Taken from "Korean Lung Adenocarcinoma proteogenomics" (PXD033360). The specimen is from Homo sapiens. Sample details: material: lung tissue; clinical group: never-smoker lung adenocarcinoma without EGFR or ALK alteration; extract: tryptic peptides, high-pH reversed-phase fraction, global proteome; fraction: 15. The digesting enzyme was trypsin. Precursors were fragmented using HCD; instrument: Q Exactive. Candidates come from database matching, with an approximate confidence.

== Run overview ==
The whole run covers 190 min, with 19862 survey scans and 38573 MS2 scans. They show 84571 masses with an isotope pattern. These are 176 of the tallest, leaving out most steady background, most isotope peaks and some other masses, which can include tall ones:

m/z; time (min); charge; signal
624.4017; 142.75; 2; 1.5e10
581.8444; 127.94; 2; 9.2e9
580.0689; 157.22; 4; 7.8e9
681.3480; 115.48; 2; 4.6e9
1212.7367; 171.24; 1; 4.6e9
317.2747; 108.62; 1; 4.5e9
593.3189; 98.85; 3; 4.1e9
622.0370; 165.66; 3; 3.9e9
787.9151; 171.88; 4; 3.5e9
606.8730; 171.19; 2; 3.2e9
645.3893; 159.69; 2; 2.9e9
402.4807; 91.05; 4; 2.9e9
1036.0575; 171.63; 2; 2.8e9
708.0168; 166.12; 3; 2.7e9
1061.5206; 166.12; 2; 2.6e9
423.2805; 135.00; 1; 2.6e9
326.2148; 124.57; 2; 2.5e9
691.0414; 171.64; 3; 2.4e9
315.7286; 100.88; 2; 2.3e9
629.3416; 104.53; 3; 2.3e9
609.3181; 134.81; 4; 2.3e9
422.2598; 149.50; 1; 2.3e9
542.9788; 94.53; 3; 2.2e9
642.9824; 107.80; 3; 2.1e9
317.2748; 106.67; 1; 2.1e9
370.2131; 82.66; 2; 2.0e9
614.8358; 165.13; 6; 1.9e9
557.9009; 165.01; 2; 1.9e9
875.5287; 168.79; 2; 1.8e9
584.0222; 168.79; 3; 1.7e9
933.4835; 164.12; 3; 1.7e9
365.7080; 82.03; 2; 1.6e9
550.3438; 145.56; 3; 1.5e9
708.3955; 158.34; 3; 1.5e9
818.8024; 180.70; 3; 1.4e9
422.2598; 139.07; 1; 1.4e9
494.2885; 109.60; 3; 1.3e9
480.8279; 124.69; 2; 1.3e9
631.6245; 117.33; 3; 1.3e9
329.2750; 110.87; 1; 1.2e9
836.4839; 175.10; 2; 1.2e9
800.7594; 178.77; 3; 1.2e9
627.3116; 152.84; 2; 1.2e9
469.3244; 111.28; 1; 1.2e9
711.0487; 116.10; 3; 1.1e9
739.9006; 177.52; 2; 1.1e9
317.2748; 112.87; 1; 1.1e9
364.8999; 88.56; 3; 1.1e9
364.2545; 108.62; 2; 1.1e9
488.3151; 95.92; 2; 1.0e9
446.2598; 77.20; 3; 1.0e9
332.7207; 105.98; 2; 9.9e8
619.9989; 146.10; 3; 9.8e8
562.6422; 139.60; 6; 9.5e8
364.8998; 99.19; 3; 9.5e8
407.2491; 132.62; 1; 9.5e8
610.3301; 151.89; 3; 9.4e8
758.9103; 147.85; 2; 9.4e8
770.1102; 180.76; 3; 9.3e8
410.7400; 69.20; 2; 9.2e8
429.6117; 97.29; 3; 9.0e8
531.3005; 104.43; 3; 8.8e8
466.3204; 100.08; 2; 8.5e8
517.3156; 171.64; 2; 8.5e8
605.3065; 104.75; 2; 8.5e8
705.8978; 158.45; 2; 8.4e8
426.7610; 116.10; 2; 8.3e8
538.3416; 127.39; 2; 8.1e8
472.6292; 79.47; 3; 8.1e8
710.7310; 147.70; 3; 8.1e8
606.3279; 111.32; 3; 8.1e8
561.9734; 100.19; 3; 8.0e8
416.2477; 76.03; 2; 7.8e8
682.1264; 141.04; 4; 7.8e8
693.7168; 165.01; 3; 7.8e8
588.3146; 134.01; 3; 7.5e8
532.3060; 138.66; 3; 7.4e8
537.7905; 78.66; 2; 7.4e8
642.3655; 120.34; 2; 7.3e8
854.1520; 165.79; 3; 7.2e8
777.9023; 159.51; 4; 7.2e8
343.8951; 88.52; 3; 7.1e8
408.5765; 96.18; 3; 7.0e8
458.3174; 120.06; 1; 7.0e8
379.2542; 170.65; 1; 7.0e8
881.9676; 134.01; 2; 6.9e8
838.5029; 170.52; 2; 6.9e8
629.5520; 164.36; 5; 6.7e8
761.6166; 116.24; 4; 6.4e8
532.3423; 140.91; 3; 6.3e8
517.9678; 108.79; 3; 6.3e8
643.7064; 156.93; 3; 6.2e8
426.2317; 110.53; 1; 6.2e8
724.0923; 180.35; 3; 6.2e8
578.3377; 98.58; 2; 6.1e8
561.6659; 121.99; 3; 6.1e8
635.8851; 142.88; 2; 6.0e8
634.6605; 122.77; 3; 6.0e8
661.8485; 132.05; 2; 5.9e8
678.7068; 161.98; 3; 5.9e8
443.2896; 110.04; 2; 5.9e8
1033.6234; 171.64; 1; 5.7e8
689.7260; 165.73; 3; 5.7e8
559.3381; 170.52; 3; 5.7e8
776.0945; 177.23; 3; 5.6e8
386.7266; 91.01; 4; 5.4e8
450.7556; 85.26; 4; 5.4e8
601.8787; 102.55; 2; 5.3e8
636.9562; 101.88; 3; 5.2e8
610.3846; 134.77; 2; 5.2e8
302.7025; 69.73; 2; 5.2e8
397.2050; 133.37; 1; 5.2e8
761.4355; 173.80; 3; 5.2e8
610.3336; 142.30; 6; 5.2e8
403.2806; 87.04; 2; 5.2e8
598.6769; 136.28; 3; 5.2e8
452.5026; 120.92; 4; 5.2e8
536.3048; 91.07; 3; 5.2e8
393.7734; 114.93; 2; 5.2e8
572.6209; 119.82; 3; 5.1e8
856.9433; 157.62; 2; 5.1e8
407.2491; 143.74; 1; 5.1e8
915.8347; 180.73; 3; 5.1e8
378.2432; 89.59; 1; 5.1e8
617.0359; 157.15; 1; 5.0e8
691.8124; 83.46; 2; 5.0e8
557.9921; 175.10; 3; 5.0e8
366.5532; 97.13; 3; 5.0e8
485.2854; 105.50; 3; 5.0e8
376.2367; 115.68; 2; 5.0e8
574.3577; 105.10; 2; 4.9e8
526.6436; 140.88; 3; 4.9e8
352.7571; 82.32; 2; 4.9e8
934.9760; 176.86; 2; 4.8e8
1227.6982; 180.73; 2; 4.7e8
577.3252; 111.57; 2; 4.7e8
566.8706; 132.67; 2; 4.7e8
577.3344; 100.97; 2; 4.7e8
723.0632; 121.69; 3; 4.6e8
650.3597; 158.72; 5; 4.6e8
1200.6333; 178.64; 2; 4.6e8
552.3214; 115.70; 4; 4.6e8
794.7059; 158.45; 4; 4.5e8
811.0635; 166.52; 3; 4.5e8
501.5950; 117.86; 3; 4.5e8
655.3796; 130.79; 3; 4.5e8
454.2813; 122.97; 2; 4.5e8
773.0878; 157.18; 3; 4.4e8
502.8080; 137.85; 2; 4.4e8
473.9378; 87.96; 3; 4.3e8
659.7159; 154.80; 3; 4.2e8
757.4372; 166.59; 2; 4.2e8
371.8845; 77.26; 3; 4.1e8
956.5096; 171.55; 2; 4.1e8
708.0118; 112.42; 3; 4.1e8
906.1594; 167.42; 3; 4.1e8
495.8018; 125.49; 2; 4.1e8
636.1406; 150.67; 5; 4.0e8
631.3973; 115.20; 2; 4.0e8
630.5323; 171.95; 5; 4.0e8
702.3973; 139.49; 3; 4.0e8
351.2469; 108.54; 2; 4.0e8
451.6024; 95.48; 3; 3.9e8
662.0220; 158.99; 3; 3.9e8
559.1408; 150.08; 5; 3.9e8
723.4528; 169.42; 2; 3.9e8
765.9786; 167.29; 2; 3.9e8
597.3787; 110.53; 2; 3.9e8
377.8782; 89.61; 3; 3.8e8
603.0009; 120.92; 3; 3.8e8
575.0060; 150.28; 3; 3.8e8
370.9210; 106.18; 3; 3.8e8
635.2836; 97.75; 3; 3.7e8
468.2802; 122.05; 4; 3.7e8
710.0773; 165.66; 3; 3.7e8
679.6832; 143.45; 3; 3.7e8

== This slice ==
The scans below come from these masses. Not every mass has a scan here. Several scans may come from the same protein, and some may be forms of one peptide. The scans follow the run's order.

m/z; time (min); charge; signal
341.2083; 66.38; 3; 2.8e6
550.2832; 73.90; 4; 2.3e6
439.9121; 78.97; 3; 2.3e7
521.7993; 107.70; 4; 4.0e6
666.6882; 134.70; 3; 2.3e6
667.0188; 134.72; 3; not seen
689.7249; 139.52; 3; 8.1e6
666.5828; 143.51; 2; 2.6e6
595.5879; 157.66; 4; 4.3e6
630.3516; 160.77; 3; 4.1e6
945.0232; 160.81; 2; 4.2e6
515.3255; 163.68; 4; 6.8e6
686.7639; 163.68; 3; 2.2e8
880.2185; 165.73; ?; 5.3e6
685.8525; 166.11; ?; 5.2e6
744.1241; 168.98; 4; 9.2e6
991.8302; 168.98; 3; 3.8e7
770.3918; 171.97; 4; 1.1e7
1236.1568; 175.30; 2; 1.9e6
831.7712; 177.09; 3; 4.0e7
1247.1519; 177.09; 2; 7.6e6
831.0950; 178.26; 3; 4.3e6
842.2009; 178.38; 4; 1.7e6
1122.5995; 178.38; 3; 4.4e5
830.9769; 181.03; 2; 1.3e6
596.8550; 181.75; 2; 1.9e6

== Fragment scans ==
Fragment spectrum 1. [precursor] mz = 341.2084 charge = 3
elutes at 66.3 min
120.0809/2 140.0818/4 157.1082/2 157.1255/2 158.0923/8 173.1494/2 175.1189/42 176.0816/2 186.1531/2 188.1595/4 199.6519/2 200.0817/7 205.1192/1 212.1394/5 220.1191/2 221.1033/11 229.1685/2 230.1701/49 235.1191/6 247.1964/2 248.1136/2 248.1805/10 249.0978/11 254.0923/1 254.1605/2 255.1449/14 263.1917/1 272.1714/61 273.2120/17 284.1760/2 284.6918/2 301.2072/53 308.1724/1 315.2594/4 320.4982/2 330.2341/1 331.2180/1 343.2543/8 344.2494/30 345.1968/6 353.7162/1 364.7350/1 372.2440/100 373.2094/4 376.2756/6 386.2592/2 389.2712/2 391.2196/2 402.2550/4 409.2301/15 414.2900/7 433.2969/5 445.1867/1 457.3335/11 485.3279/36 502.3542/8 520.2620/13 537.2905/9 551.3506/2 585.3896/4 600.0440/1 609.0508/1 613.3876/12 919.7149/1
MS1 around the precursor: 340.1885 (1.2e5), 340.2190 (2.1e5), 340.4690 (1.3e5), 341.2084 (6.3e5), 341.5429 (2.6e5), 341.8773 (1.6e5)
Annotation: none made
Putative peptide: none found

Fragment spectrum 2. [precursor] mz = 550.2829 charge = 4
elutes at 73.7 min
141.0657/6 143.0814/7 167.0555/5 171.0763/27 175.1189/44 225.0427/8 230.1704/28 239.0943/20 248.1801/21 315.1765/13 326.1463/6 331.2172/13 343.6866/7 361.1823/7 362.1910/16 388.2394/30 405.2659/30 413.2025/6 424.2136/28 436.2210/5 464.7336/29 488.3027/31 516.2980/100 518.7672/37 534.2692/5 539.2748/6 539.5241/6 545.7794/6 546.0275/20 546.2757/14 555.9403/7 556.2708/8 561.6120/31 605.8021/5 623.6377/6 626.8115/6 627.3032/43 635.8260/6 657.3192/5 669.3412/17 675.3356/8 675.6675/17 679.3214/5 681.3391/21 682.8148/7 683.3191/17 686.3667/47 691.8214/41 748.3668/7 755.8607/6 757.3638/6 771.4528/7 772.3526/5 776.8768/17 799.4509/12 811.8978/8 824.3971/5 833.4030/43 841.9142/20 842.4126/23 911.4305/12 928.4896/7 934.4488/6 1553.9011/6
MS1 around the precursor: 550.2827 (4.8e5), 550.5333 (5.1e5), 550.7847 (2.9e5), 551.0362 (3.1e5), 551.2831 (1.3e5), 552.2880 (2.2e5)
Annotation:
* 175.1189 = y(1)
* 361.1823 = y(3)
* 436.2210 = y(8)++
* 464.7336 = y(9)++
* 362.1910 = y(10)+++
* 424.2136 = y(12)+++
* 841.9142 = y(16)++
* 561.6120 = y(16)+++
* 934.4488 = y(18)++
* 331.2172 = b(1)
* 388.2394 = b(2)
* 516.2980 = b(3)
* 686.3667 = b(5)
* 799.4509 = b(6)
* 928.4896 = b(7)
* 635.8260 = b(10)++
* 675.3356 = b(18)+++
* 757.3638 = y(7)-NH3
* 911.4305 = y(9)-NH3
* 534.2692 = y(10)-NH3++
* 626.8115 = y(12)-H2O++
* 627.3032 = y(12)-NH3++
* 691.8214 = y(13)-NH3++
* 748.3668 = y(14)-NH3++
* 776.8768 = y(15)-NH3++
* 833.4030 = y(16)-NH3++
* 669.3412 = b(5)-NH3
* 488.3027 = a(3)
* 771.4528 = a(6)
* 545.7794 = precursor-H2O++++
* 546.0275 = precursor-NH3++++
* 143.0814 = int(P[Oxidation]G-CO)
* 171.0763 = int(P[Oxidation]G)
* 413.2025 = int(P[Oxidation]GLE)
* 230.1704 = tag ion
* 546.2757 = precursor-NH3++++ iso1
* 675.6675 = b(18)+++ iso1
* 842.4126 = y(16)++ iso1
Putative peptide: [TMT6plex]-TGQP[Oxidation]GLEGERGPP[Oxidation]GSRGER 75%

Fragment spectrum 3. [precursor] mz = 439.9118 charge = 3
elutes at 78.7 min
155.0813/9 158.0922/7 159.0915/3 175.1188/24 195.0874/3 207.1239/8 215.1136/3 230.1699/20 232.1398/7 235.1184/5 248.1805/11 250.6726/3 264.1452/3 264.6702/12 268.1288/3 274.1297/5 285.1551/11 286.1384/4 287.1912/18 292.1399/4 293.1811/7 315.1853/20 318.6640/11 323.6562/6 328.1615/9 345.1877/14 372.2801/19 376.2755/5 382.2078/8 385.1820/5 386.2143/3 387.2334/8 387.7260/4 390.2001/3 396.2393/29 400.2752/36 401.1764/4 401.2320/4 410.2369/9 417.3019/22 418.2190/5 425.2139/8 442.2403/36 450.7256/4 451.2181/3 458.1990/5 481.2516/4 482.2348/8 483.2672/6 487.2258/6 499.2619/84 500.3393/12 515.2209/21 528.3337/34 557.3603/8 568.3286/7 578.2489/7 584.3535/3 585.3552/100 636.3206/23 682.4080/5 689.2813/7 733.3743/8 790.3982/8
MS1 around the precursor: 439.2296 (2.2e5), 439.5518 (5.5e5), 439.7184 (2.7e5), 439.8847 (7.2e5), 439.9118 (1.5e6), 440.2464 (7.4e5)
Annotation:
* 175.1188 = y(1)
* 232.1398 = y(2)
* 345.1877 = y(3)
* 442.2403 = y(4)
* 499.2619 = y(5)
* 636.3206 = y(6)
* 318.6640 = y(6)++
* 733.3743 = y(7)
* 790.3982 = y(8)
* 287.1912 = b(1)
* 400.2752 = b(2)
* 528.3337 = b(3)
* 585.3552 = b(4)
* 682.4080 = b(5)
* 410.2369 = b(6)++
* 158.0922 = y(1)-NH3
* 215.1136 = y(2)-NH3
* 328.1615 = y(3)-NH3
* 425.2139 = y(4)-NH3
* 482.2348 = y(5)-NH3
* 451.2181 = y(9)-NH3++
* 568.3286 = b(4)-NH3
* 401.2320 = b(6)-H2O++
* 372.2801 = a(2)
* 500.3393 = a(3)
* 557.3603 = a(4)
* 155.0813 = int(GP)
* 195.0874 = int(HG)
* 207.1239 = int(PH-CO)
* 235.1184 = int(PH)
* 268.1288 = int(GPP[Oxidation])
* 292.1399 = int(GPH)
* 230.1699 = tag ion
Putative peptide: [TMT6plex]-GLQGPHGPP[Oxidation]GR 75%

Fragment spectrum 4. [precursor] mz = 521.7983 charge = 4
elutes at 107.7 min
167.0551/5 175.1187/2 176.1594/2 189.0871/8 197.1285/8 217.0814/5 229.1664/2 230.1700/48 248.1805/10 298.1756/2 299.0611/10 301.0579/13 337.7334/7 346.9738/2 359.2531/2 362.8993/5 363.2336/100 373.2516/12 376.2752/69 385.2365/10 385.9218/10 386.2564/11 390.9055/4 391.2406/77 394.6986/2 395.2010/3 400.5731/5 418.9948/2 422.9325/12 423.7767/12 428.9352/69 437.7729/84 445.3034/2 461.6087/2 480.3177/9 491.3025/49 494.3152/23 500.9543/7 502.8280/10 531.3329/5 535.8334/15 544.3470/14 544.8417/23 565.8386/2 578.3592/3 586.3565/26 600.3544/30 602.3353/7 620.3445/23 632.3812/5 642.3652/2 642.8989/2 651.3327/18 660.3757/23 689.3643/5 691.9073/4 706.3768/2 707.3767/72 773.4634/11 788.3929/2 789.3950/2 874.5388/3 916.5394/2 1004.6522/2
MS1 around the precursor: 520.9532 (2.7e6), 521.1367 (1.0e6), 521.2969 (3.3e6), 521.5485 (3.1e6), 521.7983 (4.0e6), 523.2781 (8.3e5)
Annotation:
* 376.2752 = y(1)
* 491.3025 = y(2)
* 620.3445 = y(3)
* 707.3767 = y(4)
* 337.7334 = b(2)++
* 373.2516 = b(3)++
* 874.5388 = b(4)
* 437.7729 = b(4)++
* 494.3152 = b(5)++
* 602.3353 = y(3)-H2O
* 689.3643 = y(4)-H2O
* 230.1700 = tag ion
Putative peptide: [TMT6plex]-SK[TMT6plex]AELM[Oxidation]EISEDK[TMT6plex] with an M+1 precursor 90%

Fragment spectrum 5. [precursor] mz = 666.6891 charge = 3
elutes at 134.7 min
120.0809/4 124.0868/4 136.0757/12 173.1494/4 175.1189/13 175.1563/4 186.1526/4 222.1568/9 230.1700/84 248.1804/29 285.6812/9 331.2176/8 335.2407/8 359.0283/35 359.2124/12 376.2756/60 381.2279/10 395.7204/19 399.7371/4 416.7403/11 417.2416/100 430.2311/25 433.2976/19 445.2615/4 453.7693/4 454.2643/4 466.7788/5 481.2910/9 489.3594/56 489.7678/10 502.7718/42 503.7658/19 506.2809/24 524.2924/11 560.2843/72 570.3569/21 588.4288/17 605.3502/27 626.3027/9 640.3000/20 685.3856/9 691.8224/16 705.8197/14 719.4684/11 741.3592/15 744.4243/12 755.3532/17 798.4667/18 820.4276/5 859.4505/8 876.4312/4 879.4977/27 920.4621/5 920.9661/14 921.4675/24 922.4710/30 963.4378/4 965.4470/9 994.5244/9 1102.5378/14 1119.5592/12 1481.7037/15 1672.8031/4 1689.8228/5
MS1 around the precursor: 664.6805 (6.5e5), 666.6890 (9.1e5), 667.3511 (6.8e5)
Annotation:
* 376.2756 = y(1)
* 489.3594 = y(2)
* 588.4288 = y(3)
* 719.4684 = y(4)
* 879.4977 = y(5)
* 994.5244 = y(6)
* 820.4276 = y(11)++
* 359.2124 = b(1)
* 506.2809 = b(2)
* 605.3502 = b(3)
* 381.2279 = b(4)++
* 445.2615 = b(5)++
* 502.7718 = b(6)++
* 1119.5592 = b(7)
* 560.2843 = b(7)++
* 640.3000 = b(8)++
* 705.8197 = b(9)++
* 755.3532 = b(10)++
* 744.4243 = b(4)-NH3
* 1102.5378 = b(7)-NH3
* 331.2176 = a(1)
* 120.0809 = imm F
* 230.1700 = tag ion
Putative peptide: [TMT6plex]-EFVRQDDC[Carbamidomethyl]MVLK[TMT6plex] 99%

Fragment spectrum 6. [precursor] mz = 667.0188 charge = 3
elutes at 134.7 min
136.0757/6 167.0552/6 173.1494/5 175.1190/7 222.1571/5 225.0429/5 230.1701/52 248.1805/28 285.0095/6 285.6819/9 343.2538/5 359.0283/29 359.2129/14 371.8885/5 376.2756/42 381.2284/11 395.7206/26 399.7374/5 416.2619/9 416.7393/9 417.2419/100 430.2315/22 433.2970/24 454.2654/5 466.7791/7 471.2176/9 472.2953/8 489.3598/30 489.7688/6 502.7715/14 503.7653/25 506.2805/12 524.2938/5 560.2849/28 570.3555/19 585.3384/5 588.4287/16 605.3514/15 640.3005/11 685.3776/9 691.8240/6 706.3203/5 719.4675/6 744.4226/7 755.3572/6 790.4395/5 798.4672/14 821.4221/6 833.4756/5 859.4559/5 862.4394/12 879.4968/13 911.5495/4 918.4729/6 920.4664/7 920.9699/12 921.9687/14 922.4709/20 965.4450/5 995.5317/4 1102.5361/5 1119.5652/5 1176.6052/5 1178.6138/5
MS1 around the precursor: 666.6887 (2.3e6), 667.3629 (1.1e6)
Annotation:
* 376.2756 = y(1)
* 489.3598 = y(2)
* 588.4287 = y(3)
* 719.4675 = y(4)
* 879.4968 = y(5)
* 359.2129 = b(1)
* 506.2805 = b(2)
* 605.3514 = b(3)
* 381.2284 = b(4)++
* 502.7715 = b(6)++
* 1119.5652 = b(7)
* 560.2849 = b(7)++
* 640.3005 = b(8)++
* 755.3572 = b(10)++
* 744.4226 = b(4)-NH3
* 1102.5361 = b(7)-NH3
* 230.1701 = tag ion
Putative peptide: [TMT6plex]-EFVRQDDC[Carbamidomethyl]MVLK[TMT6plex] with an M+1 precursor 90%

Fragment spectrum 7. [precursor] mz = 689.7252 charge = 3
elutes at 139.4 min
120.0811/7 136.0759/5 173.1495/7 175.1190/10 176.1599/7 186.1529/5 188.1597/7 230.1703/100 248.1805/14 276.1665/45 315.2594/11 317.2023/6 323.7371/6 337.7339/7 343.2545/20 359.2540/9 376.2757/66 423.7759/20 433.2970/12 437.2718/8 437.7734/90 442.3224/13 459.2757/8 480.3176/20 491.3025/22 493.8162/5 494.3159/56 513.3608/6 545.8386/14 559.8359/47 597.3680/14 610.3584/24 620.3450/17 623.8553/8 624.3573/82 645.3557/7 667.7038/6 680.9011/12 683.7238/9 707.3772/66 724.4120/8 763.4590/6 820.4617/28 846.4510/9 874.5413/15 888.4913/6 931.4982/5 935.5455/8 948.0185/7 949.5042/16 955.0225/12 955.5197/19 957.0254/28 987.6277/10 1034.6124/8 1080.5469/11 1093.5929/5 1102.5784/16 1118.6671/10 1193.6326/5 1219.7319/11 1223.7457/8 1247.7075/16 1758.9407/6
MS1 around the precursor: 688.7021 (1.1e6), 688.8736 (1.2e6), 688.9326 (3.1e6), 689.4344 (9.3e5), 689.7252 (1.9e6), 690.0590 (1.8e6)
Annotation:
* 376.2757 = y(1)
* 491.3025 = y(2)
* 620.3450 = y(3)
* 707.3772 = y(4)
* 820.4617 = y(5)
* 949.5042 = y(6)
* 1080.5469 = y(7)
* 1193.6326 = y(8)
* 317.2023 = b(1)
* 337.7339 = b(2)++
* 874.5413 = b(4)
* 437.7734 = b(4)++
* 987.6277 = b(5)
* 494.3159 = b(5)++
* 1118.6671 = b(6)
* 559.8359 = b(6)++
* 1247.7075 = b(7)
* 624.3573 = b(7)++
* 680.9011 = b(8)++
* 724.4120 = b(9)++
* 846.4510 = b(11)++
* 931.4982 = y(6)-H2O
* 683.7238 = precursor-H2O+++
* 230.1703 = tag ion
Putative peptide: [TMT6plex]-SK[TMT6plex]AELMEISEDK[TMT6plex] 99%

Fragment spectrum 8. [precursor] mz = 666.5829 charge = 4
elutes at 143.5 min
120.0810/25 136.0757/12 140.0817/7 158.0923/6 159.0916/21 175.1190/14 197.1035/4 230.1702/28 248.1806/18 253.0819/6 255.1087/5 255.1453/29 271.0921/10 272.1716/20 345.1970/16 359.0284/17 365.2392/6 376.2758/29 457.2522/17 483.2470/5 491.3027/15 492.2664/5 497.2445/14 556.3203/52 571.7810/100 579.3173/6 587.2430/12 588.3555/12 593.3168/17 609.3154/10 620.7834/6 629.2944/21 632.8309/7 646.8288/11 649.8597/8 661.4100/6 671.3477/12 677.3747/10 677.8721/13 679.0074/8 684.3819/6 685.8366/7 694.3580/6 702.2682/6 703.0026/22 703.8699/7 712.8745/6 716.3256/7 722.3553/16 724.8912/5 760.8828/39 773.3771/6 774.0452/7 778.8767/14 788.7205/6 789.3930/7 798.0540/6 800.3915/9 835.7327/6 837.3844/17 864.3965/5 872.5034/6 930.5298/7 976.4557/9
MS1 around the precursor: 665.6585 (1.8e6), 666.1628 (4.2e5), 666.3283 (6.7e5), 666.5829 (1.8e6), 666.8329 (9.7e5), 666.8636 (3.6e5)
Annotation:
* 175.1190 = y(1)
* 272.1716 = y(2)
* 457.2522 = y(4)
* 556.3203 = y(5)
* 671.3477 = y(6)
* 800.3915 = y(7)
* 571.7810 = y(10)++
* 629.2944 = y(11)++
* 685.8366 = y(12)++
* 778.8767 = y(13)++
* 609.3154 = y(15)+++
* 773.3771 = y(19)+++
* 345.1970 = b(1)
* 492.2664 = b(2)
* 593.3168 = b(3)
* 722.3553 = b(4)
* 837.3844 = b(5)
* 497.2445 = b(6)++
* 646.8288 = b(8)++
* 760.8828 = b(10)++
* 789.3930 = b(11)++
* 703.0026 = b(15)+++
* 158.0923 = y(1)-NH3
* 255.1453 = y(2)-NH3
* 620.7834 = y(11)-NH3++
* 976.4557 = b(6)-NH3
* 694.3580 = b(9)-H2O++
* 120.0810 = imm F
* 159.0916 = imm W
* 230.1702 = tag ion
Putative peptide: [TMT6plex]-DFTEDRIWLN[Deamidated]GREEDVGQPR with an M+1 precursor 90%

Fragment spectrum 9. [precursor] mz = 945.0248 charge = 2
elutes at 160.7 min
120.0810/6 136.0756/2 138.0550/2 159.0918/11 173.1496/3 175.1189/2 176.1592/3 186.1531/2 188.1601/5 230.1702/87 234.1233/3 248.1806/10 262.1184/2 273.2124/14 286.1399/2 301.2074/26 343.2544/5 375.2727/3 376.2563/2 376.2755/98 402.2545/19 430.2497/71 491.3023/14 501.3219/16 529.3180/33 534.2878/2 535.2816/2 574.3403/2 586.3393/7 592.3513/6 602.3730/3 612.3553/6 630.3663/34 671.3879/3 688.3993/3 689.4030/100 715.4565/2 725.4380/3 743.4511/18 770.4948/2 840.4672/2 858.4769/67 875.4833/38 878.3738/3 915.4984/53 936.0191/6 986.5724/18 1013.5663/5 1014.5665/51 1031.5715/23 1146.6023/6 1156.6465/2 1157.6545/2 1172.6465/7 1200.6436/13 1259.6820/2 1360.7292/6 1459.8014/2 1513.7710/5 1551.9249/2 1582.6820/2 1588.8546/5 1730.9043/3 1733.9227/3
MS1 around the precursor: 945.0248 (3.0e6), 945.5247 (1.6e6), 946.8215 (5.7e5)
Annotation:
* 376.2755 = y(1)
* 491.3023 = y(2)
* 592.3513 = y(3)
* 689.4030 = y(4)
* 875.4833 = y(5)
* 1031.5715 = y(7)
* 1146.6023 = y(8)
* 1259.6820 = y(9)
* 1360.7292 = y(10)
* 1459.8014 = y(11)
* 1588.8546 = y(12)
* 301.2074 = b(1)
* 430.2497 = b(2)
* 529.3180 = b(3)
* 630.3663 = b(4)
* 743.4511 = b(5)
* 858.4769 = b(6)
* 915.4984 = b(7)
* 1014.5665 = b(8)
* 1200.6436 = b(9)
* 1513.7710 = b(12)
* 574.3403 = y(3)-H2O
* 671.3879 = y(4)-H2O
* 1013.5663 = y(7)-H2O
* 612.3553 = b(4)-H2O
* 725.4380 = b(5)-H2O
* 840.4672 = b(6)-H2O
* 273.2124 = a(1)
* 402.2545 = a(2)
* 501.3219 = a(3)
* 602.3730 = a(4)
* 715.4565 = a(5)
* 986.5724 = a(8)
* 1172.6465 = a(9)
* 936.0191 = precursor-H2O++
* 286.1399 = int(LDG)
* 159.0918 = imm W
* 230.1702 = tag ion
Putative peptide: [TMT6plex]-AEVTLDGVWPTDK[TMT6plex] 99%

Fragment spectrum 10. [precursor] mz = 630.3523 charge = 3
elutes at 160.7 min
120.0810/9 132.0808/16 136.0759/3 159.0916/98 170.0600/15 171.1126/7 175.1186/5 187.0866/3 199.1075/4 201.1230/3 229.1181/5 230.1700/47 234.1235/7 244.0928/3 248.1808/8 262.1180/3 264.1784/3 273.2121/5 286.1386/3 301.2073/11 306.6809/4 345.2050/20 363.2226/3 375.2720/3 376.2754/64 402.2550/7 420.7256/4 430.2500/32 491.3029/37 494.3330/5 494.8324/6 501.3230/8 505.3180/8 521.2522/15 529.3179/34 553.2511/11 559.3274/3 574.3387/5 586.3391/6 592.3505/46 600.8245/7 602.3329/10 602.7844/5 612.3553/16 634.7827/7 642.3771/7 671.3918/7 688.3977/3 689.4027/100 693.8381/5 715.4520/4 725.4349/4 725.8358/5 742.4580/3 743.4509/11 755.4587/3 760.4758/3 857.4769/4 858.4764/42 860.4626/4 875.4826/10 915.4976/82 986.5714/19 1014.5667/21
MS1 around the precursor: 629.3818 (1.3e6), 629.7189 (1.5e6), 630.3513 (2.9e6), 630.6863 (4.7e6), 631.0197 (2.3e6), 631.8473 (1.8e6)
Same neutral mass as scan 9, at another charge and at about the same time. Recurring here: that scan's b(6), b(7), b(8), y(1), y(2), y(3), y(4) and y(5).
Annotation:
* 376.2754 = y(1)
* 491.3029 = y(2)
* 592.3505 = y(3)
* 689.4027 = y(4)
* 345.2050 = y(4)++
* 875.4826 = y(5)
* 301.2073 = b(1)
* 430.2500 = b(2)
* 529.3179 = b(3)
* 743.4509 = b(5)
* 858.4764 = b(6)
* 915.4976 = b(7)
* 1014.5667 = b(8)
* 574.3387 = y(3)-H2O
* 671.3918 = y(4)-H2O
* 857.4769 = y(5)-H2O
* 612.3553 = b(4)-H2O
* 725.4349 = b(5)-H2O
* 273.2121 = a(1)
* 402.2550 = a(2)
* 501.3230 = a(3)
* 715.4520 = a(5)
* 986.5714 = a(8)
* 171.1126 = int(PT-CO)
* 199.1075 = int(PT)
* 201.1230 = int(VT)
* 229.1181 = int(EV)
* 286.1386 = int(LDG)
* 159.0916 = imm W
* 230.1700 = tag ion
Putative peptide: [TMT6plex]-AEVTLDGVWPTDK[TMT6plex] 99%

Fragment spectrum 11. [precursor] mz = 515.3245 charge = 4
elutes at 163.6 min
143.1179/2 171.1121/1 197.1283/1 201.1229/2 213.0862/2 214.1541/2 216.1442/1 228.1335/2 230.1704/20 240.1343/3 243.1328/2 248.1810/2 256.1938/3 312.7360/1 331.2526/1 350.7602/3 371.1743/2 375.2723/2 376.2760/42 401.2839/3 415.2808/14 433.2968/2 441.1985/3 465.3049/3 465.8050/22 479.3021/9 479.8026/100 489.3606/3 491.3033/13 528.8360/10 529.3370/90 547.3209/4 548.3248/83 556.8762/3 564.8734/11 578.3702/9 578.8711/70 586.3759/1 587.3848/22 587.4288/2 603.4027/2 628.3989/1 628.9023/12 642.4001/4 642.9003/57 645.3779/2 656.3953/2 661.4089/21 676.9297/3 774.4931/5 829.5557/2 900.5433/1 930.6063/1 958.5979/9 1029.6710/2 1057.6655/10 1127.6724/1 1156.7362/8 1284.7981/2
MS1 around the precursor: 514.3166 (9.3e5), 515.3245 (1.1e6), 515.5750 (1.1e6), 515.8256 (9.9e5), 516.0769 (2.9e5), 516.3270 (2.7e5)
Annotation:
* 376.2760 = y(1)
* 491.3033 = y(2)
* 548.3248 = y(3)
* 661.4089 = y(4)
* 774.4931 = y(5)
* 587.4288 = b(1)
* 350.7602 = b(2)++
* 829.5557 = b(3)
* 415.2808 = b(3)++
* 958.5979 = b(4)
* 479.8026 = b(4)++
* 1057.6655 = b(5)
* 529.3370 = b(5)++
* 1156.7362 = b(6)
* 578.8711 = b(6)++
* 1284.7981 = b(7)
* 642.9003 = b(7)++
* 930.6063 = a(4)
* 1029.6710 = a(5)
* 143.1179 = int(LG-CO)
* 171.1121 = int(LG)
* 228.1335 = int(VQ)
* 243.1328 = int(LE)
* 230.1704 = tag ion
Putative peptide: [TMT6plex]-K[TMT6plex]LEEVVQILGDK[TMT6plex] 99%

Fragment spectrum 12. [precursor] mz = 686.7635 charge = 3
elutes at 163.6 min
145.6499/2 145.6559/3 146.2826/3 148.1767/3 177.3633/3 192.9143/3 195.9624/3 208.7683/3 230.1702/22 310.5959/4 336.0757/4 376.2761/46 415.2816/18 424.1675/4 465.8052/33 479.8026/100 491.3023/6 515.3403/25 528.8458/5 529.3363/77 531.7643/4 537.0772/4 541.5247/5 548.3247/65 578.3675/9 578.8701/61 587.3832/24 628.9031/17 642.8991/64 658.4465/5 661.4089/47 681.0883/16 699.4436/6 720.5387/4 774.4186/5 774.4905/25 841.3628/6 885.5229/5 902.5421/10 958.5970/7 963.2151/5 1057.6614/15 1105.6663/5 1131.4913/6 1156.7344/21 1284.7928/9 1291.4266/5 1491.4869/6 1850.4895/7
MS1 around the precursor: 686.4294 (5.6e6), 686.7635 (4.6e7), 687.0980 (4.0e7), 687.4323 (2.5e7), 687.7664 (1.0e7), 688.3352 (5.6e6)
Same neutral mass as scan 11, in a different charge state and at about the same time. Shared peaks include that scan's b(6)++, b(7), b(7)++, y(1), y(2), y(3), y(4) and y(5).
Annotation:
* 376.2761 = y(1)
* 491.3023 = y(2)
* 548.3247 = y(3)
* 661.4089 = y(4)
* 774.4905 = y(5)
* 902.5421 = y(6)
* 415.2816 = b(3)++
* 958.5970 = b(4)
* 479.8026 = b(4)++
* 1057.6614 = b(5)
* 529.3363 = b(5)++
* 1156.7344 = b(6)
* 578.8701 = b(6)++
* 1284.7928 = b(7)
* 642.8991 = b(7)++
* 699.4436 = b(8)++
* 885.5229 = y(6)-NH3
* 681.0883 = precursor-NH3+++
* 230.1702 = tag ion
Putative peptide: [TMT6plex]-K[TMT6plex]LEEVVQILGDK[TMT6plex] 99%

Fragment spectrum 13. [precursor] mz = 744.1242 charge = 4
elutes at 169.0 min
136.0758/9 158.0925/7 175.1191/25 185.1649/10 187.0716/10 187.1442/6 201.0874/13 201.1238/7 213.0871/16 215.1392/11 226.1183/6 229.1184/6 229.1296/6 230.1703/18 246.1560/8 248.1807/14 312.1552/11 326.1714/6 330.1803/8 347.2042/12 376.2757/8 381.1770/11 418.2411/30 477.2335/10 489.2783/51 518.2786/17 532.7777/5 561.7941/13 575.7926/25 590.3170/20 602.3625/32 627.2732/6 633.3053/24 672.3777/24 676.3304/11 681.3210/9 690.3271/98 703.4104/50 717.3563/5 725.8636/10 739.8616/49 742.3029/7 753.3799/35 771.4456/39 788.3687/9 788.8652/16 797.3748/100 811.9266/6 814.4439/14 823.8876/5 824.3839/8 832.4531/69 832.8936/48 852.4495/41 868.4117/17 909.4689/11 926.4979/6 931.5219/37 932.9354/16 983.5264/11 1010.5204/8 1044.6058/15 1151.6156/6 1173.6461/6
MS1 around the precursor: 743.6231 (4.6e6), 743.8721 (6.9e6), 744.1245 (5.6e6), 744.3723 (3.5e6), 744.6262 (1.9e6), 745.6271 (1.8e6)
Annotation:
* 175.1191 = y(1)
* 246.1560 = y(2)
* 347.2042 = y(3)
* 418.2411 = y(4)
* 489.2783 = y(5)
* 602.3625 = y(6)
* 703.4104 = y(7)
* 832.4531 = y(8)
* 931.5219 = y(9)
* 1044.6058 = y(10)
* 1173.6461 = y(11)
* 477.2335 = b(2)
* 590.3170 = b(3)
* 753.3799 = b(4)
* 852.4495 = b(5)
* 909.4689 = b(6)
* 158.0925 = y(1)-NH3
* 229.1296 = y(2)-NH3
* 330.1803 = y(3)-NH3
* 814.4439 = y(8)-H2O
* 136.0758 = imm Y
* 230.1703 = tag ion
Putative peptide: [TMT6plex]-SC[Carbamidomethyl]LYVGM[Oxidation]ASDNVDAAELVETIAATAR with an M+1 precursor 85%

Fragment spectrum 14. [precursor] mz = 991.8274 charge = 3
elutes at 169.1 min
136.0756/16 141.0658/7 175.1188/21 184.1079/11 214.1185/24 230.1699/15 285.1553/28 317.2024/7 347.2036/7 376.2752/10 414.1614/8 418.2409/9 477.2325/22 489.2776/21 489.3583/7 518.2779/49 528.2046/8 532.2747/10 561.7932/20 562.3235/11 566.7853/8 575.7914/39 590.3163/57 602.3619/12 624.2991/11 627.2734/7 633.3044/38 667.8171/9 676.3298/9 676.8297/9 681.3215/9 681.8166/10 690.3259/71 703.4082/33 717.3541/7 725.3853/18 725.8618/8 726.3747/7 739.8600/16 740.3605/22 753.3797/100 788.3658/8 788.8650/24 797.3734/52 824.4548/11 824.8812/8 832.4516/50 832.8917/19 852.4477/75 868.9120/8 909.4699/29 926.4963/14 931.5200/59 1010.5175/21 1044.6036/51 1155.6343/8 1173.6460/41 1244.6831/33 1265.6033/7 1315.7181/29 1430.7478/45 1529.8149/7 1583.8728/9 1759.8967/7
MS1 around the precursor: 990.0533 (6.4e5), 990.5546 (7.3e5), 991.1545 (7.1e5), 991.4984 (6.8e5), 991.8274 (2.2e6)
Annotation:
* 175.1188 = y(1)
* 347.2036 = y(3)
* 418.2409 = y(4)
* 489.2776 = y(5)
* 602.3619 = y(6)
* 703.4082 = y(7)
* 832.4516 = y(8)
* 931.5200 = y(9)
* 1044.6036 = y(10)
* 1173.6460 = y(11)
* 1244.6831 = y(12)
* 1315.7181 = y(13)
* 1430.7478 = y(14)
* 1529.8149 = y(15)
* 317.2024 = b(1)
* 477.2325 = b(2)
* 590.3163 = b(3)
* 753.3797 = b(4)
* 852.4477 = b(5)
* 909.4699 = b(6)
* 1155.6343 = y(11)-H2O
* 1265.6033 = b(10)-CH4SO
* 562.3235 = a(3)
* 725.3853 = a(4)
* 824.4548 = a(5)
* 214.1185 = int(NV)
* 136.0756 = imm Y
* 230.1699 = tag ion
Putative peptide: [TMT6plex]-SC[Carbamidomethyl]LYVGM[Oxidation]ASDNVDAAELVETIAATAR with an M+1 precursor 98%

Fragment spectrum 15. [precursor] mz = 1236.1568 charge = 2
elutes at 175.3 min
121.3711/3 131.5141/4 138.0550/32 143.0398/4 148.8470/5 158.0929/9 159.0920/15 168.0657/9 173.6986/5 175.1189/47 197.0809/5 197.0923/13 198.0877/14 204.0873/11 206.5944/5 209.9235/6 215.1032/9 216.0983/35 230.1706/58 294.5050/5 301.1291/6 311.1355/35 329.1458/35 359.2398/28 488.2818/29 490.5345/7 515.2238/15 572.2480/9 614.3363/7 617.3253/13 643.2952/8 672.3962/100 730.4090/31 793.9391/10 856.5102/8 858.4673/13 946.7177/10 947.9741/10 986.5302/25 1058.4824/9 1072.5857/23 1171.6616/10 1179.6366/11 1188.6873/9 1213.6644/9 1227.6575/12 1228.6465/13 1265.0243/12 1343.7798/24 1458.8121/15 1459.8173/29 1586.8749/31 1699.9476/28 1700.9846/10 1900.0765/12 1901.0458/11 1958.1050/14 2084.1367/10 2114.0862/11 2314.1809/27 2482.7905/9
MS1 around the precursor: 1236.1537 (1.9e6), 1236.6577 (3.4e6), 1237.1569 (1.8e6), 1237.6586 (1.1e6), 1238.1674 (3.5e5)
Annotation:
* 175.1189 = y(1)
* 359.2398 = y(3)
* 488.2818 = y(4)
* 617.3253 = y(5)
* 730.4090 = y(6)
* 858.4673 = y(7)
* 986.5302 = y(8)
* 1343.7798 = y(9)
* 672.3962 = y(9)++
* 1458.8121 = y(10)
* 1586.8749 = y(11)
* 793.9391 = y(11)++
* 1699.9476 = y(12)
* 1900.0765 = y(14)
* 1179.6366 = y(18)++
* 215.1032 = b(2)
* 329.1458 = b(3)
* 515.2238 = b(4)
* 572.2480 = b(5)
* 158.0929 = y(1)-NH3
* 197.0923 = b(2)-H2O
* 311.1355 = b(3)-H2O
* 198.0877 = int(TN-H2O)
* 216.0983 = int(TN)
* 301.1291 = int(NW)
* 159.0920 = imm W
* 230.1706 = tag ion
Putative peptide: [Acetyl]-ATNWGSLLQDK[TMT6plex]QQLEELAR 99%

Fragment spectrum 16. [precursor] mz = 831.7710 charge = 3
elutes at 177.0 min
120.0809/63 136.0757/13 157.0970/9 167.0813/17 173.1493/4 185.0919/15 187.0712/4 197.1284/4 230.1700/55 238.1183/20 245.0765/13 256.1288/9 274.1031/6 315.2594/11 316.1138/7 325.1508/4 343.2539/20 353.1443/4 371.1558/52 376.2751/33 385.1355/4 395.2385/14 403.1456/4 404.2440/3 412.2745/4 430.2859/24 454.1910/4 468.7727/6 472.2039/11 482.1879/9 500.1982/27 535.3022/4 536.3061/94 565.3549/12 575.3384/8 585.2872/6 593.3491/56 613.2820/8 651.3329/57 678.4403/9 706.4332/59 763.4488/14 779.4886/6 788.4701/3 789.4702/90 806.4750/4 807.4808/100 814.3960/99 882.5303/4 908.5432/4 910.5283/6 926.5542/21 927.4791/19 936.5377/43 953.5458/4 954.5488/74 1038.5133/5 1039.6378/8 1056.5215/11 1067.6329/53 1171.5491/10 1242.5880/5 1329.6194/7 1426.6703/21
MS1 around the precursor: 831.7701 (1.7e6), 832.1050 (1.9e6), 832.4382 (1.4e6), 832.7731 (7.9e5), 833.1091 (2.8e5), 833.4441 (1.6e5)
Annotation:
* 376.2751 = y(1)
* 536.3061 = y(2)
* 651.3329 = y(3)
* 814.3960 = y(4)
* 927.4791 = y(5)
* 1056.5215 = y(6)
* 1171.5491 = y(7)
* 1242.5880 = y(8)
* 1329.6194 = y(9)
* 1426.6703 = y(10)
* 343.2539 = b(1)
* 430.2859 = b(2)
* 593.3491 = b(3)
* 706.4332 = b(4)
* 807.4808 = b(5)
* 954.5488 = b(6)
* 1067.6329 = b(7)
* 1038.5133 = y(6)-H2O
* 613.2820 = y(8)-NH3++
* 412.2745 = b(2)-H2O
* 575.3384 = b(3)-H2O
* 789.4702 = b(5)-H2O
* 936.5377 = b(6)-H2O
* 315.2594 = a(1)
* 565.3549 = a(3)
* 678.4403 = a(4)
* 779.4886 = a(5)
* 926.5542 = a(6)
* 1039.6378 = a(7)
* 157.0970 = int(PS-CO)
* 167.0813 = int(PS-H2O)
* 185.0919 = int(PS)
* 187.0712 = int(AD)
* 238.1183 = int(PSA-H2O)
* 245.0765 = int(DE)
* 256.1288 = int(PSA)
* 274.1031 = int(SAD)
* 316.1138 = int(ADE)
* 371.1558 = int(PSAD)
* 403.1456 = int(SADE)
* 500.1982 = int(PSADE)
* 120.0809 = imm F
* 136.0757 = imm Y
* 230.1700 = tag ion
Putative peptide: [TMT6plex]-ISYLTFLPSADEIYDC[Carbamidomethyl]K[TMT6plex] 99%

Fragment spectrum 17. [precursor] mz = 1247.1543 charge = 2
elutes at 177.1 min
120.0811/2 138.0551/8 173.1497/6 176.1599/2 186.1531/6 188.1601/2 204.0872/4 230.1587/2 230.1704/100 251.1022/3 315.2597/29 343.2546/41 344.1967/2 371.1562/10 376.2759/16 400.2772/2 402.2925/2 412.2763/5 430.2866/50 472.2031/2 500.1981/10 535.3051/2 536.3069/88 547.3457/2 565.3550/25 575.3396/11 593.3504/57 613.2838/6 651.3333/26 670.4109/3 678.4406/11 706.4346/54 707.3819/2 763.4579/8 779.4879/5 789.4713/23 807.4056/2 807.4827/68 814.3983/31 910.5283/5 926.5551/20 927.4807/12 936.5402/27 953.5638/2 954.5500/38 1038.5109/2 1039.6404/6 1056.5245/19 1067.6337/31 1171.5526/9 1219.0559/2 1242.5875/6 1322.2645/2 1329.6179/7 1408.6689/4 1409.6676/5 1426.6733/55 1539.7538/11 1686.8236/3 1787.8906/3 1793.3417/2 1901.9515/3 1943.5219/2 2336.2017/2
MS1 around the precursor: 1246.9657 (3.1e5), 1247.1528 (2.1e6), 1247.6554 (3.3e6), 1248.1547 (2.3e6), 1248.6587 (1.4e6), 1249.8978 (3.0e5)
Same neutral mass as scan 16, in a different charge state and at about the same time. Shared peaks include scan 16's y(3), y(4), y(5), y(6), y(7), y(8), y(9) and y(10).
Annotation:
* 376.2759 = y(1)
* 536.3069 = y(2)
* 651.3333 = y(3)
* 814.3983 = y(4)
* 927.4807 = y(5)
* 1056.5245 = y(6)
* 1171.5526 = y(7)
* 1242.5875 = y(8)
* 1329.6179 = y(9)
* 1426.6733 = y(10)
* 1539.7538 = y(11)
* 1686.8236 = y(12)
* 343.2546 = b(1)
* 430.2866 = b(2)
* 593.3504 = b(3)
* 706.4346 = b(4)
* 807.4827 = b(5)
* 954.5500 = b(6)
* 1067.6337 = b(7)
* 1038.5109 = y(6)-H2O
* 613.2838 = y(8)-NH3++
* 1408.6689 = y(10)-H2O
* 412.2763 = b(2)-H2O
* 575.3396 = b(3)-H2O
* 789.4713 = b(5)-H2O
* 936.5402 = b(6)-H2O
* 315.2597 = a(1)
* 402.2925 = a(2)
* 565.3550 = a(3)
* 678.4406 = a(4)
* 779.4879 = a(5)
* 926.5551 = a(6)
* 1039.6404 = a(7)
* 251.1022 = int(SY)
* 371.1562 = int(PSAD)
* 500.1981 = int(PSADE)
* 120.0811 = imm F
* 230.1704 = tag ion
* 1409.6676 = y(10)-H2O iso1
Putative peptide: [TMT6plex]-ISYLTFLPSADEIYDC[Carbamidomethyl]K[TMT6plex] 99%

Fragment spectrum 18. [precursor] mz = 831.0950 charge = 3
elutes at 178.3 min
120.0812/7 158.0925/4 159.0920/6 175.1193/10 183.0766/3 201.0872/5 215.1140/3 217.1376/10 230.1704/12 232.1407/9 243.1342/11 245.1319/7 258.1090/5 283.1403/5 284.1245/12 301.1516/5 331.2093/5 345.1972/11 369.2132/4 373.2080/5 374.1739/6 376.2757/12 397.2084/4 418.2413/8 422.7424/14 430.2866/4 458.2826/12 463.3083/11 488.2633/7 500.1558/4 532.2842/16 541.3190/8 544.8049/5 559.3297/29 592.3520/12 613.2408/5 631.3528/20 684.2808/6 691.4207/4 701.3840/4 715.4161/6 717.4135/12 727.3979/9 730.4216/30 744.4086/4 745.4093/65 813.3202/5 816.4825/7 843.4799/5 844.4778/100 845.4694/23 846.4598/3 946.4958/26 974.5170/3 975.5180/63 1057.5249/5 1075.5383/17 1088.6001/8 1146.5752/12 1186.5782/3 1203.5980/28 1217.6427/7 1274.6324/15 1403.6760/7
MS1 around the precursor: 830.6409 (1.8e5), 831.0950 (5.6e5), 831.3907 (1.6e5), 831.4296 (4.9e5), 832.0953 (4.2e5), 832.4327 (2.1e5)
Annotation:
* 175.1193 = y(1)
* 232.1407 = y(2)
* 331.2093 = y(3)
* 418.2413 = y(4)
* 532.2842 = y(5)
* 631.3528 = y(6)
* 730.4216 = y(7)
* 946.4958 = y(9)
* 1075.5383 = y(10)
* 1146.5752 = y(11)
* 1203.5980 = y(12)
* 1274.6324 = y(13)
* 1403.6760 = y(14)
* 345.1972 = b(1)
* 458.2826 = b(2)
* 559.3297 = b(3)
* 745.4093 = b(4)
* 844.4778 = b(5)
* 975.5180 = b(6)
* 1088.6001 = b(7)
* 1217.6427 = b(8)
* 158.0925 = y(1)-NH3
* 215.1140 = y(2)-NH3
* 1057.5249 = y(10)-H2O
* 1186.5782 = y(12)-NH3
* 541.3190 = b(3)-H2O
* 727.3979 = b(4)-H2O
* 430.2866 = a(2)
* 717.4135 = a(4)
* 816.4825 = a(5)
* 183.0766 = int(EA-H2O)
* 201.0872 = int(EA)
* 217.1376 = int(ML-CO)
* 243.1342 = int(LE)
* 245.1319 = int(ML)
* 258.1090 = int(EAG)
* 283.1403 = int(VNS-H2O)
* 301.1516 = int(VNS)
* 374.1739 = int(MLE)
* 159.0920 = imm W
* 230.1704 = tag ion
Putative peptide: [TMT6plex]-DITWVMLEAGAETDVVNSVGR 99%

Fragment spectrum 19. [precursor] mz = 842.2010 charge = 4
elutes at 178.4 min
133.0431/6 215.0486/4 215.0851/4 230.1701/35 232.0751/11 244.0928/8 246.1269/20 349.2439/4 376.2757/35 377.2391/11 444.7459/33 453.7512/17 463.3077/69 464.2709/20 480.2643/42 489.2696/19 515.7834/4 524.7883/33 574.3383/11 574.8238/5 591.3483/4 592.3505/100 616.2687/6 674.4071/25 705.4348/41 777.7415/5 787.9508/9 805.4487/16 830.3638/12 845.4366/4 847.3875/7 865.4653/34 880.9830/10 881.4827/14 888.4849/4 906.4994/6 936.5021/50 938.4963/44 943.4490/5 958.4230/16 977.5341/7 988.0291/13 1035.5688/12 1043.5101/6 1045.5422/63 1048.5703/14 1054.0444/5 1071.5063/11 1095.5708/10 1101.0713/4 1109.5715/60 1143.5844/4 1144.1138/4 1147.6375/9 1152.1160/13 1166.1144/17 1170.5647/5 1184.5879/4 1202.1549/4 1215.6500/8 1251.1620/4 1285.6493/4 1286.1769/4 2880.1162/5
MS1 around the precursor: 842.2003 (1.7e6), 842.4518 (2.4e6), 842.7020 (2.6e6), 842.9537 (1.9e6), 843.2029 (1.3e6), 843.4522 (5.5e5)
Annotation:
* 376.2757 = y(1)
* 463.3077 = y(2)
* 592.3505 = y(3)
* 705.4348 = y(4)
* 865.4653 = y(5)
* 936.5021 = y(6)
* 1035.5688 = y(7)
* 377.2391 = b(1)
* 464.2709 = b(2)
* 674.4071 = b(4)
* 805.4487 = b(5)
* 906.4994 = b(6)
* 977.5341 = b(7)
* 1048.5703 = b(8)
* 1147.6375 = b(9)
* 787.9508 = b(13)++
* 880.9830 = b(15)++
* 938.4963 = b(16)++
* 988.0291 = b(17)++
* 1045.5422 = b(18)++
* 1109.5715 = b(19)++
* 1166.1144 = b(20)++
* 1215.6500 = b(21)++
* 1251.1620 = b(22)++
* 574.3383 = y(3)-H2O
* 888.4849 = b(6)-H2O
* 349.2439 = a(1)
* 232.0751 = int(AC[Carbamidomethyl])
* 244.0928 = int(DQ)
* 133.0431 = imm C(cam)
* 230.1701 = tag ion
* 881.4827 = b(15)++ iso1
Putative peptide: [TMT6plex]-FSPLMTAAVLGTRGEDVDQLVAC[Carbamidomethyl]IESK[TMT6plex] 99%

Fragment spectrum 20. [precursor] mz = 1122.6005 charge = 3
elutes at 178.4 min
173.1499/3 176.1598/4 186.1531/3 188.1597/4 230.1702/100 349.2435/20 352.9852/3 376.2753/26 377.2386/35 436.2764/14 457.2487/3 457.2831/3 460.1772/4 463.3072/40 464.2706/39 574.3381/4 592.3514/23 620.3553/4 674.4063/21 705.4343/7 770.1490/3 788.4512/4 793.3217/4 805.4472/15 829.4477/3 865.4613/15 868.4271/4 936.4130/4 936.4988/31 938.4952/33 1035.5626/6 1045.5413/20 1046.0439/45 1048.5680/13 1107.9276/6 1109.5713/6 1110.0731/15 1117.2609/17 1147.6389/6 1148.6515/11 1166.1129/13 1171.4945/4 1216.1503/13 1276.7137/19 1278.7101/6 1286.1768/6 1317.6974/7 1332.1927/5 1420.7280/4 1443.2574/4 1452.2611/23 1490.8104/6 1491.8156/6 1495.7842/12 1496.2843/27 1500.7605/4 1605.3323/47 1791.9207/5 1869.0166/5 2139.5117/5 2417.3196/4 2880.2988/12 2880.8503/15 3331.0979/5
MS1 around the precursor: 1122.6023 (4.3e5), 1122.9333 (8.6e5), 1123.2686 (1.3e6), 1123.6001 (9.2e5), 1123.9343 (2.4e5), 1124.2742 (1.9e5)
The same neutral mass as scan 19, in a different charge state and at about the same time. The peaks in common include that scan's b(20)++, y(1), y(2), y(3), y(4), y(5), y(6) and y(7).
Annotation:
* 376.2753 = y(1)
* 463.3072 = y(2)
* 592.3514 = y(3)
* 705.4343 = y(4)
* 865.4613 = y(5)
* 936.4988 = y(6)
* 1035.5626 = y(7)
* 1148.6515 = y(8)
* 1276.7137 = y(9)
* 1490.8104 = y(11)
* 1110.0731 = y(18)++
* 377.2386 = b(1)
* 464.2706 = b(2)
* 674.4063 = b(4)
* 805.4472 = b(5)
* 1048.5680 = b(8)
* 1147.6389 = b(9)
* 938.4952 = b(16)++
* 1045.5413 = b(18)++
* 1109.5713 = b(19)++
* 1166.1129 = b(20)++
* 574.3381 = y(3)-H2O
* 349.2435 = a(1)
* 436.2764 = a(2)
* 230.1702 = tag ion
* 1046.0439 = b(18)++ iso1
* 1491.8156 = y(11) iso1
Putative peptide: [TMT6plex]-FSPLMTAAVLGTRGEDVDQLVAC[Carbamidomethyl]IESK[TMT6plex] 99%

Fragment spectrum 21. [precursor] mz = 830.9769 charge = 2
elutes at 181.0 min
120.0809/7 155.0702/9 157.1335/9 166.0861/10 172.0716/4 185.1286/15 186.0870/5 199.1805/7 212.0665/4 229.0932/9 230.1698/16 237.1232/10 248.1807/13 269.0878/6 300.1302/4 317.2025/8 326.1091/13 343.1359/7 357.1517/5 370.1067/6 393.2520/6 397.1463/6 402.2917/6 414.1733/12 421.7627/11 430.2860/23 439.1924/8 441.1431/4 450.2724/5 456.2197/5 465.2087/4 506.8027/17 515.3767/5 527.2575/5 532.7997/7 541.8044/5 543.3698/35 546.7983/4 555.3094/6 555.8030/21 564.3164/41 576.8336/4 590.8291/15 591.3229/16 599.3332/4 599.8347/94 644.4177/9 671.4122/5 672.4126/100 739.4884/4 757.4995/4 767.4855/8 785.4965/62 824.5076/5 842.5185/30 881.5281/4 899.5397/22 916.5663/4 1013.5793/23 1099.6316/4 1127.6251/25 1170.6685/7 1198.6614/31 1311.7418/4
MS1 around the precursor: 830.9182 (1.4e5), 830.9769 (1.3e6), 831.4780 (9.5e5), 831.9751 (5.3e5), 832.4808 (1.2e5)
Annotation:
* 166.0861 = y(1)
* 237.1232 = y(2)
* 317.2025 = b(1)
* 430.2860 = b(2)
* 543.3698 = b(3)
* 672.4126 = b(4)
* 785.4965 = b(5)
* 842.5185 = b(6)
* 899.5397 = b(7)
* 1013.5793 = b(8)
* 1127.6251 = b(9)
* 1198.6614 = b(10)
* 1311.7418 = b(11)
* 767.4855 = b(5)-H2O
* 824.5076 = b(6)-H2O
* 881.5281 = b(7)-H2O
* 402.2917 = a(2)
* 515.3767 = a(3)
* 644.4177 = a(4)
* 757.4995 = a(5)
* 1099.6316 = a(9)
* 1170.6685 = a(10)
* 157.1335 = int(AI-CO)
* 172.0716 = int(GN)
* 185.1286 = int(AI)
* 186.0870 = int(NA)
* 229.0932 = int(NN)
* 300.1302 = int(NNA)
* 343.1359 = int(GGNN)
* 357.1517 = int(GNNA)
* 120.0809 = imm F
* 230.1698 = tag ion
Putative peptide: [TMT6plex]-SLLELGGNNAIIAF 99%

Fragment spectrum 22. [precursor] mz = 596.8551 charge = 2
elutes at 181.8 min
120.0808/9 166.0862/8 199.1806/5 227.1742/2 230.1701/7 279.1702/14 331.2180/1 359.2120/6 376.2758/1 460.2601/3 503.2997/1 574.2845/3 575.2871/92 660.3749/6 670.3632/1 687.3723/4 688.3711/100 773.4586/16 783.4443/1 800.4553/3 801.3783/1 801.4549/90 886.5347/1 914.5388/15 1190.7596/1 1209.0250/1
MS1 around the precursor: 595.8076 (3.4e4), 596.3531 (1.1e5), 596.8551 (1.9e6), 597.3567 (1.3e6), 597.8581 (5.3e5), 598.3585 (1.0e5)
Annotation:
* 166.0862 = y(1)
* 279.1702 = y(2)
* 359.2120 = b(1)
* 460.2601 = b(2)
* 575.2871 = b(3)
* 688.3711 = b(4)
* 801.4549 = b(5)
* 914.5388 = b(6)
* 670.3632 = b(4)-H2O
* 783.4443 = b(5)-H2O
* 331.2180 = a(1)
* 660.3749 = a(4)
* 773.4586 = a(5)
* 199.1806 = int(LL-CO)
* 227.1742 = int(LL)
* 120.0808 = imm F
* 230.1701 = tag ion
Putative peptide: [TMT6plex]-ETDLLILF 99%

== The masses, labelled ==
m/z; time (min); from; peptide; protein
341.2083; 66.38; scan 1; no label; -
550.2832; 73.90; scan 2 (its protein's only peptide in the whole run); [TMT6plex]-TGQP[Oxidation]GLEGERGPP[Oxidation]GSRGER (uncertain); COL5A3, if the peptide is right (rests on one peptide)
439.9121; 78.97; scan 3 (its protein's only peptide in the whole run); [TMT6plex]-GLQGPHGPP[Oxidation]GR (uncertain); COL5A3, if the peptide is right (rests on one peptide)
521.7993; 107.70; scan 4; [TMT6plex]-SK[TMT6plex]AELM[Oxidation]EISEDK[TMT6plex] with an M+1 precursor; SSB
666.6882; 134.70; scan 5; [TMT6plex]-EFVRQDDC[Carbamidomethyl]MVLK[TMT6plex]; FMNL1
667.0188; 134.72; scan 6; [TMT6plex]-EFVRQDDC[Carbamidomethyl]MVLK[TMT6plex] with an M+1 precursor; FMNL1
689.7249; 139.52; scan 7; [TMT6plex]-SK[TMT6plex]AELMEISEDK[TMT6plex]; SSB
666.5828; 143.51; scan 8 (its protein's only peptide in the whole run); [TMT6plex]-DFTEDRIWLN[Deamidated]GREEDVGQPR with an M+1 precursor; MVD (rests on one peptide)
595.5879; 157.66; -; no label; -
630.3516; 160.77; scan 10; [TMT6plex]-AEVTLDGVWPTDK[TMT6plex]; NUP98
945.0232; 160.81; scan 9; [TMT6plex]-AEVTLDGVWPTDK[TMT6plex]; NUP98
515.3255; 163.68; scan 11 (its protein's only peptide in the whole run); [TMT6plex]-K[TMT6plex]LEEVVQILGDK[TMT6plex]; ITPA (rests on one peptide)
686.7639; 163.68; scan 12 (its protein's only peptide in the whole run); [TMT6plex]-K[TMT6plex]LEEVVQILGDK[TMT6plex]; ITPA (rests on one peptide)
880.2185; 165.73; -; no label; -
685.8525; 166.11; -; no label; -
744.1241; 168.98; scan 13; [TMT6plex]-SC[Carbamidomethyl]LYVGM[Oxidation]ASDNVDAAELVETIAATAR with an M+1 precursor; PDXDC1
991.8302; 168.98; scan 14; [TMT6plex]-SC[Carbamidomethyl]LYVGM[Oxidation]ASDNVDAAELVETIAATAR with an M+1 precursor; PDXDC1
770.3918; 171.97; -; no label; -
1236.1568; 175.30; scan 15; [Acetyl]-ATNWGSLLQDK[TMT6plex]QQLEELAR; GSS
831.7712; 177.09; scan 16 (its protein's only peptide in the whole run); [TMT6plex]-ISYLTFLPSADEIYDC[Carbamidomethyl]K[TMT6plex]; HLA-DQA2 (rests on one peptide)
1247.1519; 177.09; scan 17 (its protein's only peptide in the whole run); [TMT6plex]-ISYLTFLPSADEIYDC[Carbamidomethyl]K[TMT6plex]; HLA-DQA2 (rests on one peptide)
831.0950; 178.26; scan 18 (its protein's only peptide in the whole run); [TMT6plex]-DITWVMLEAGAETDVVNSVGR; ANKMY2 (rests on one peptide)
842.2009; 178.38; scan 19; [TMT6plex]-FSPLMTAAVLGTRGEDVDQLVAC[Carbamidomethyl]IESK[TMT6plex]; PDXDC1
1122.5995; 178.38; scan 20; [TMT6plex]-FSPLMTAAVLGTRGEDVDQLVAC[Carbamidomethyl]IESK[TMT6plex]; PDXDC1
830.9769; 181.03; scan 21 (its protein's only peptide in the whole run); [TMT6plex]-SLLELGGNNAIIAF; ALDH7A1 (rests on one peptide)
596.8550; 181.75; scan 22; [TMT6plex]-ETDLLILF; SSB

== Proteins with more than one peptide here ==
- Scans 4, 7 and 22: 2 peptides of Lupus La protein (SSB, P05455). These scans cover residues 75-86 and 177-184 of its 408 residues.
- Scans 13, 14, 19 and 20: 2 peptides of Pyridoxal-dependent decarboxylase domain-containing protein 1 (PDXDC1, Q6P996). These scans cover residues 459-485 and 572-597 of its 788 residues.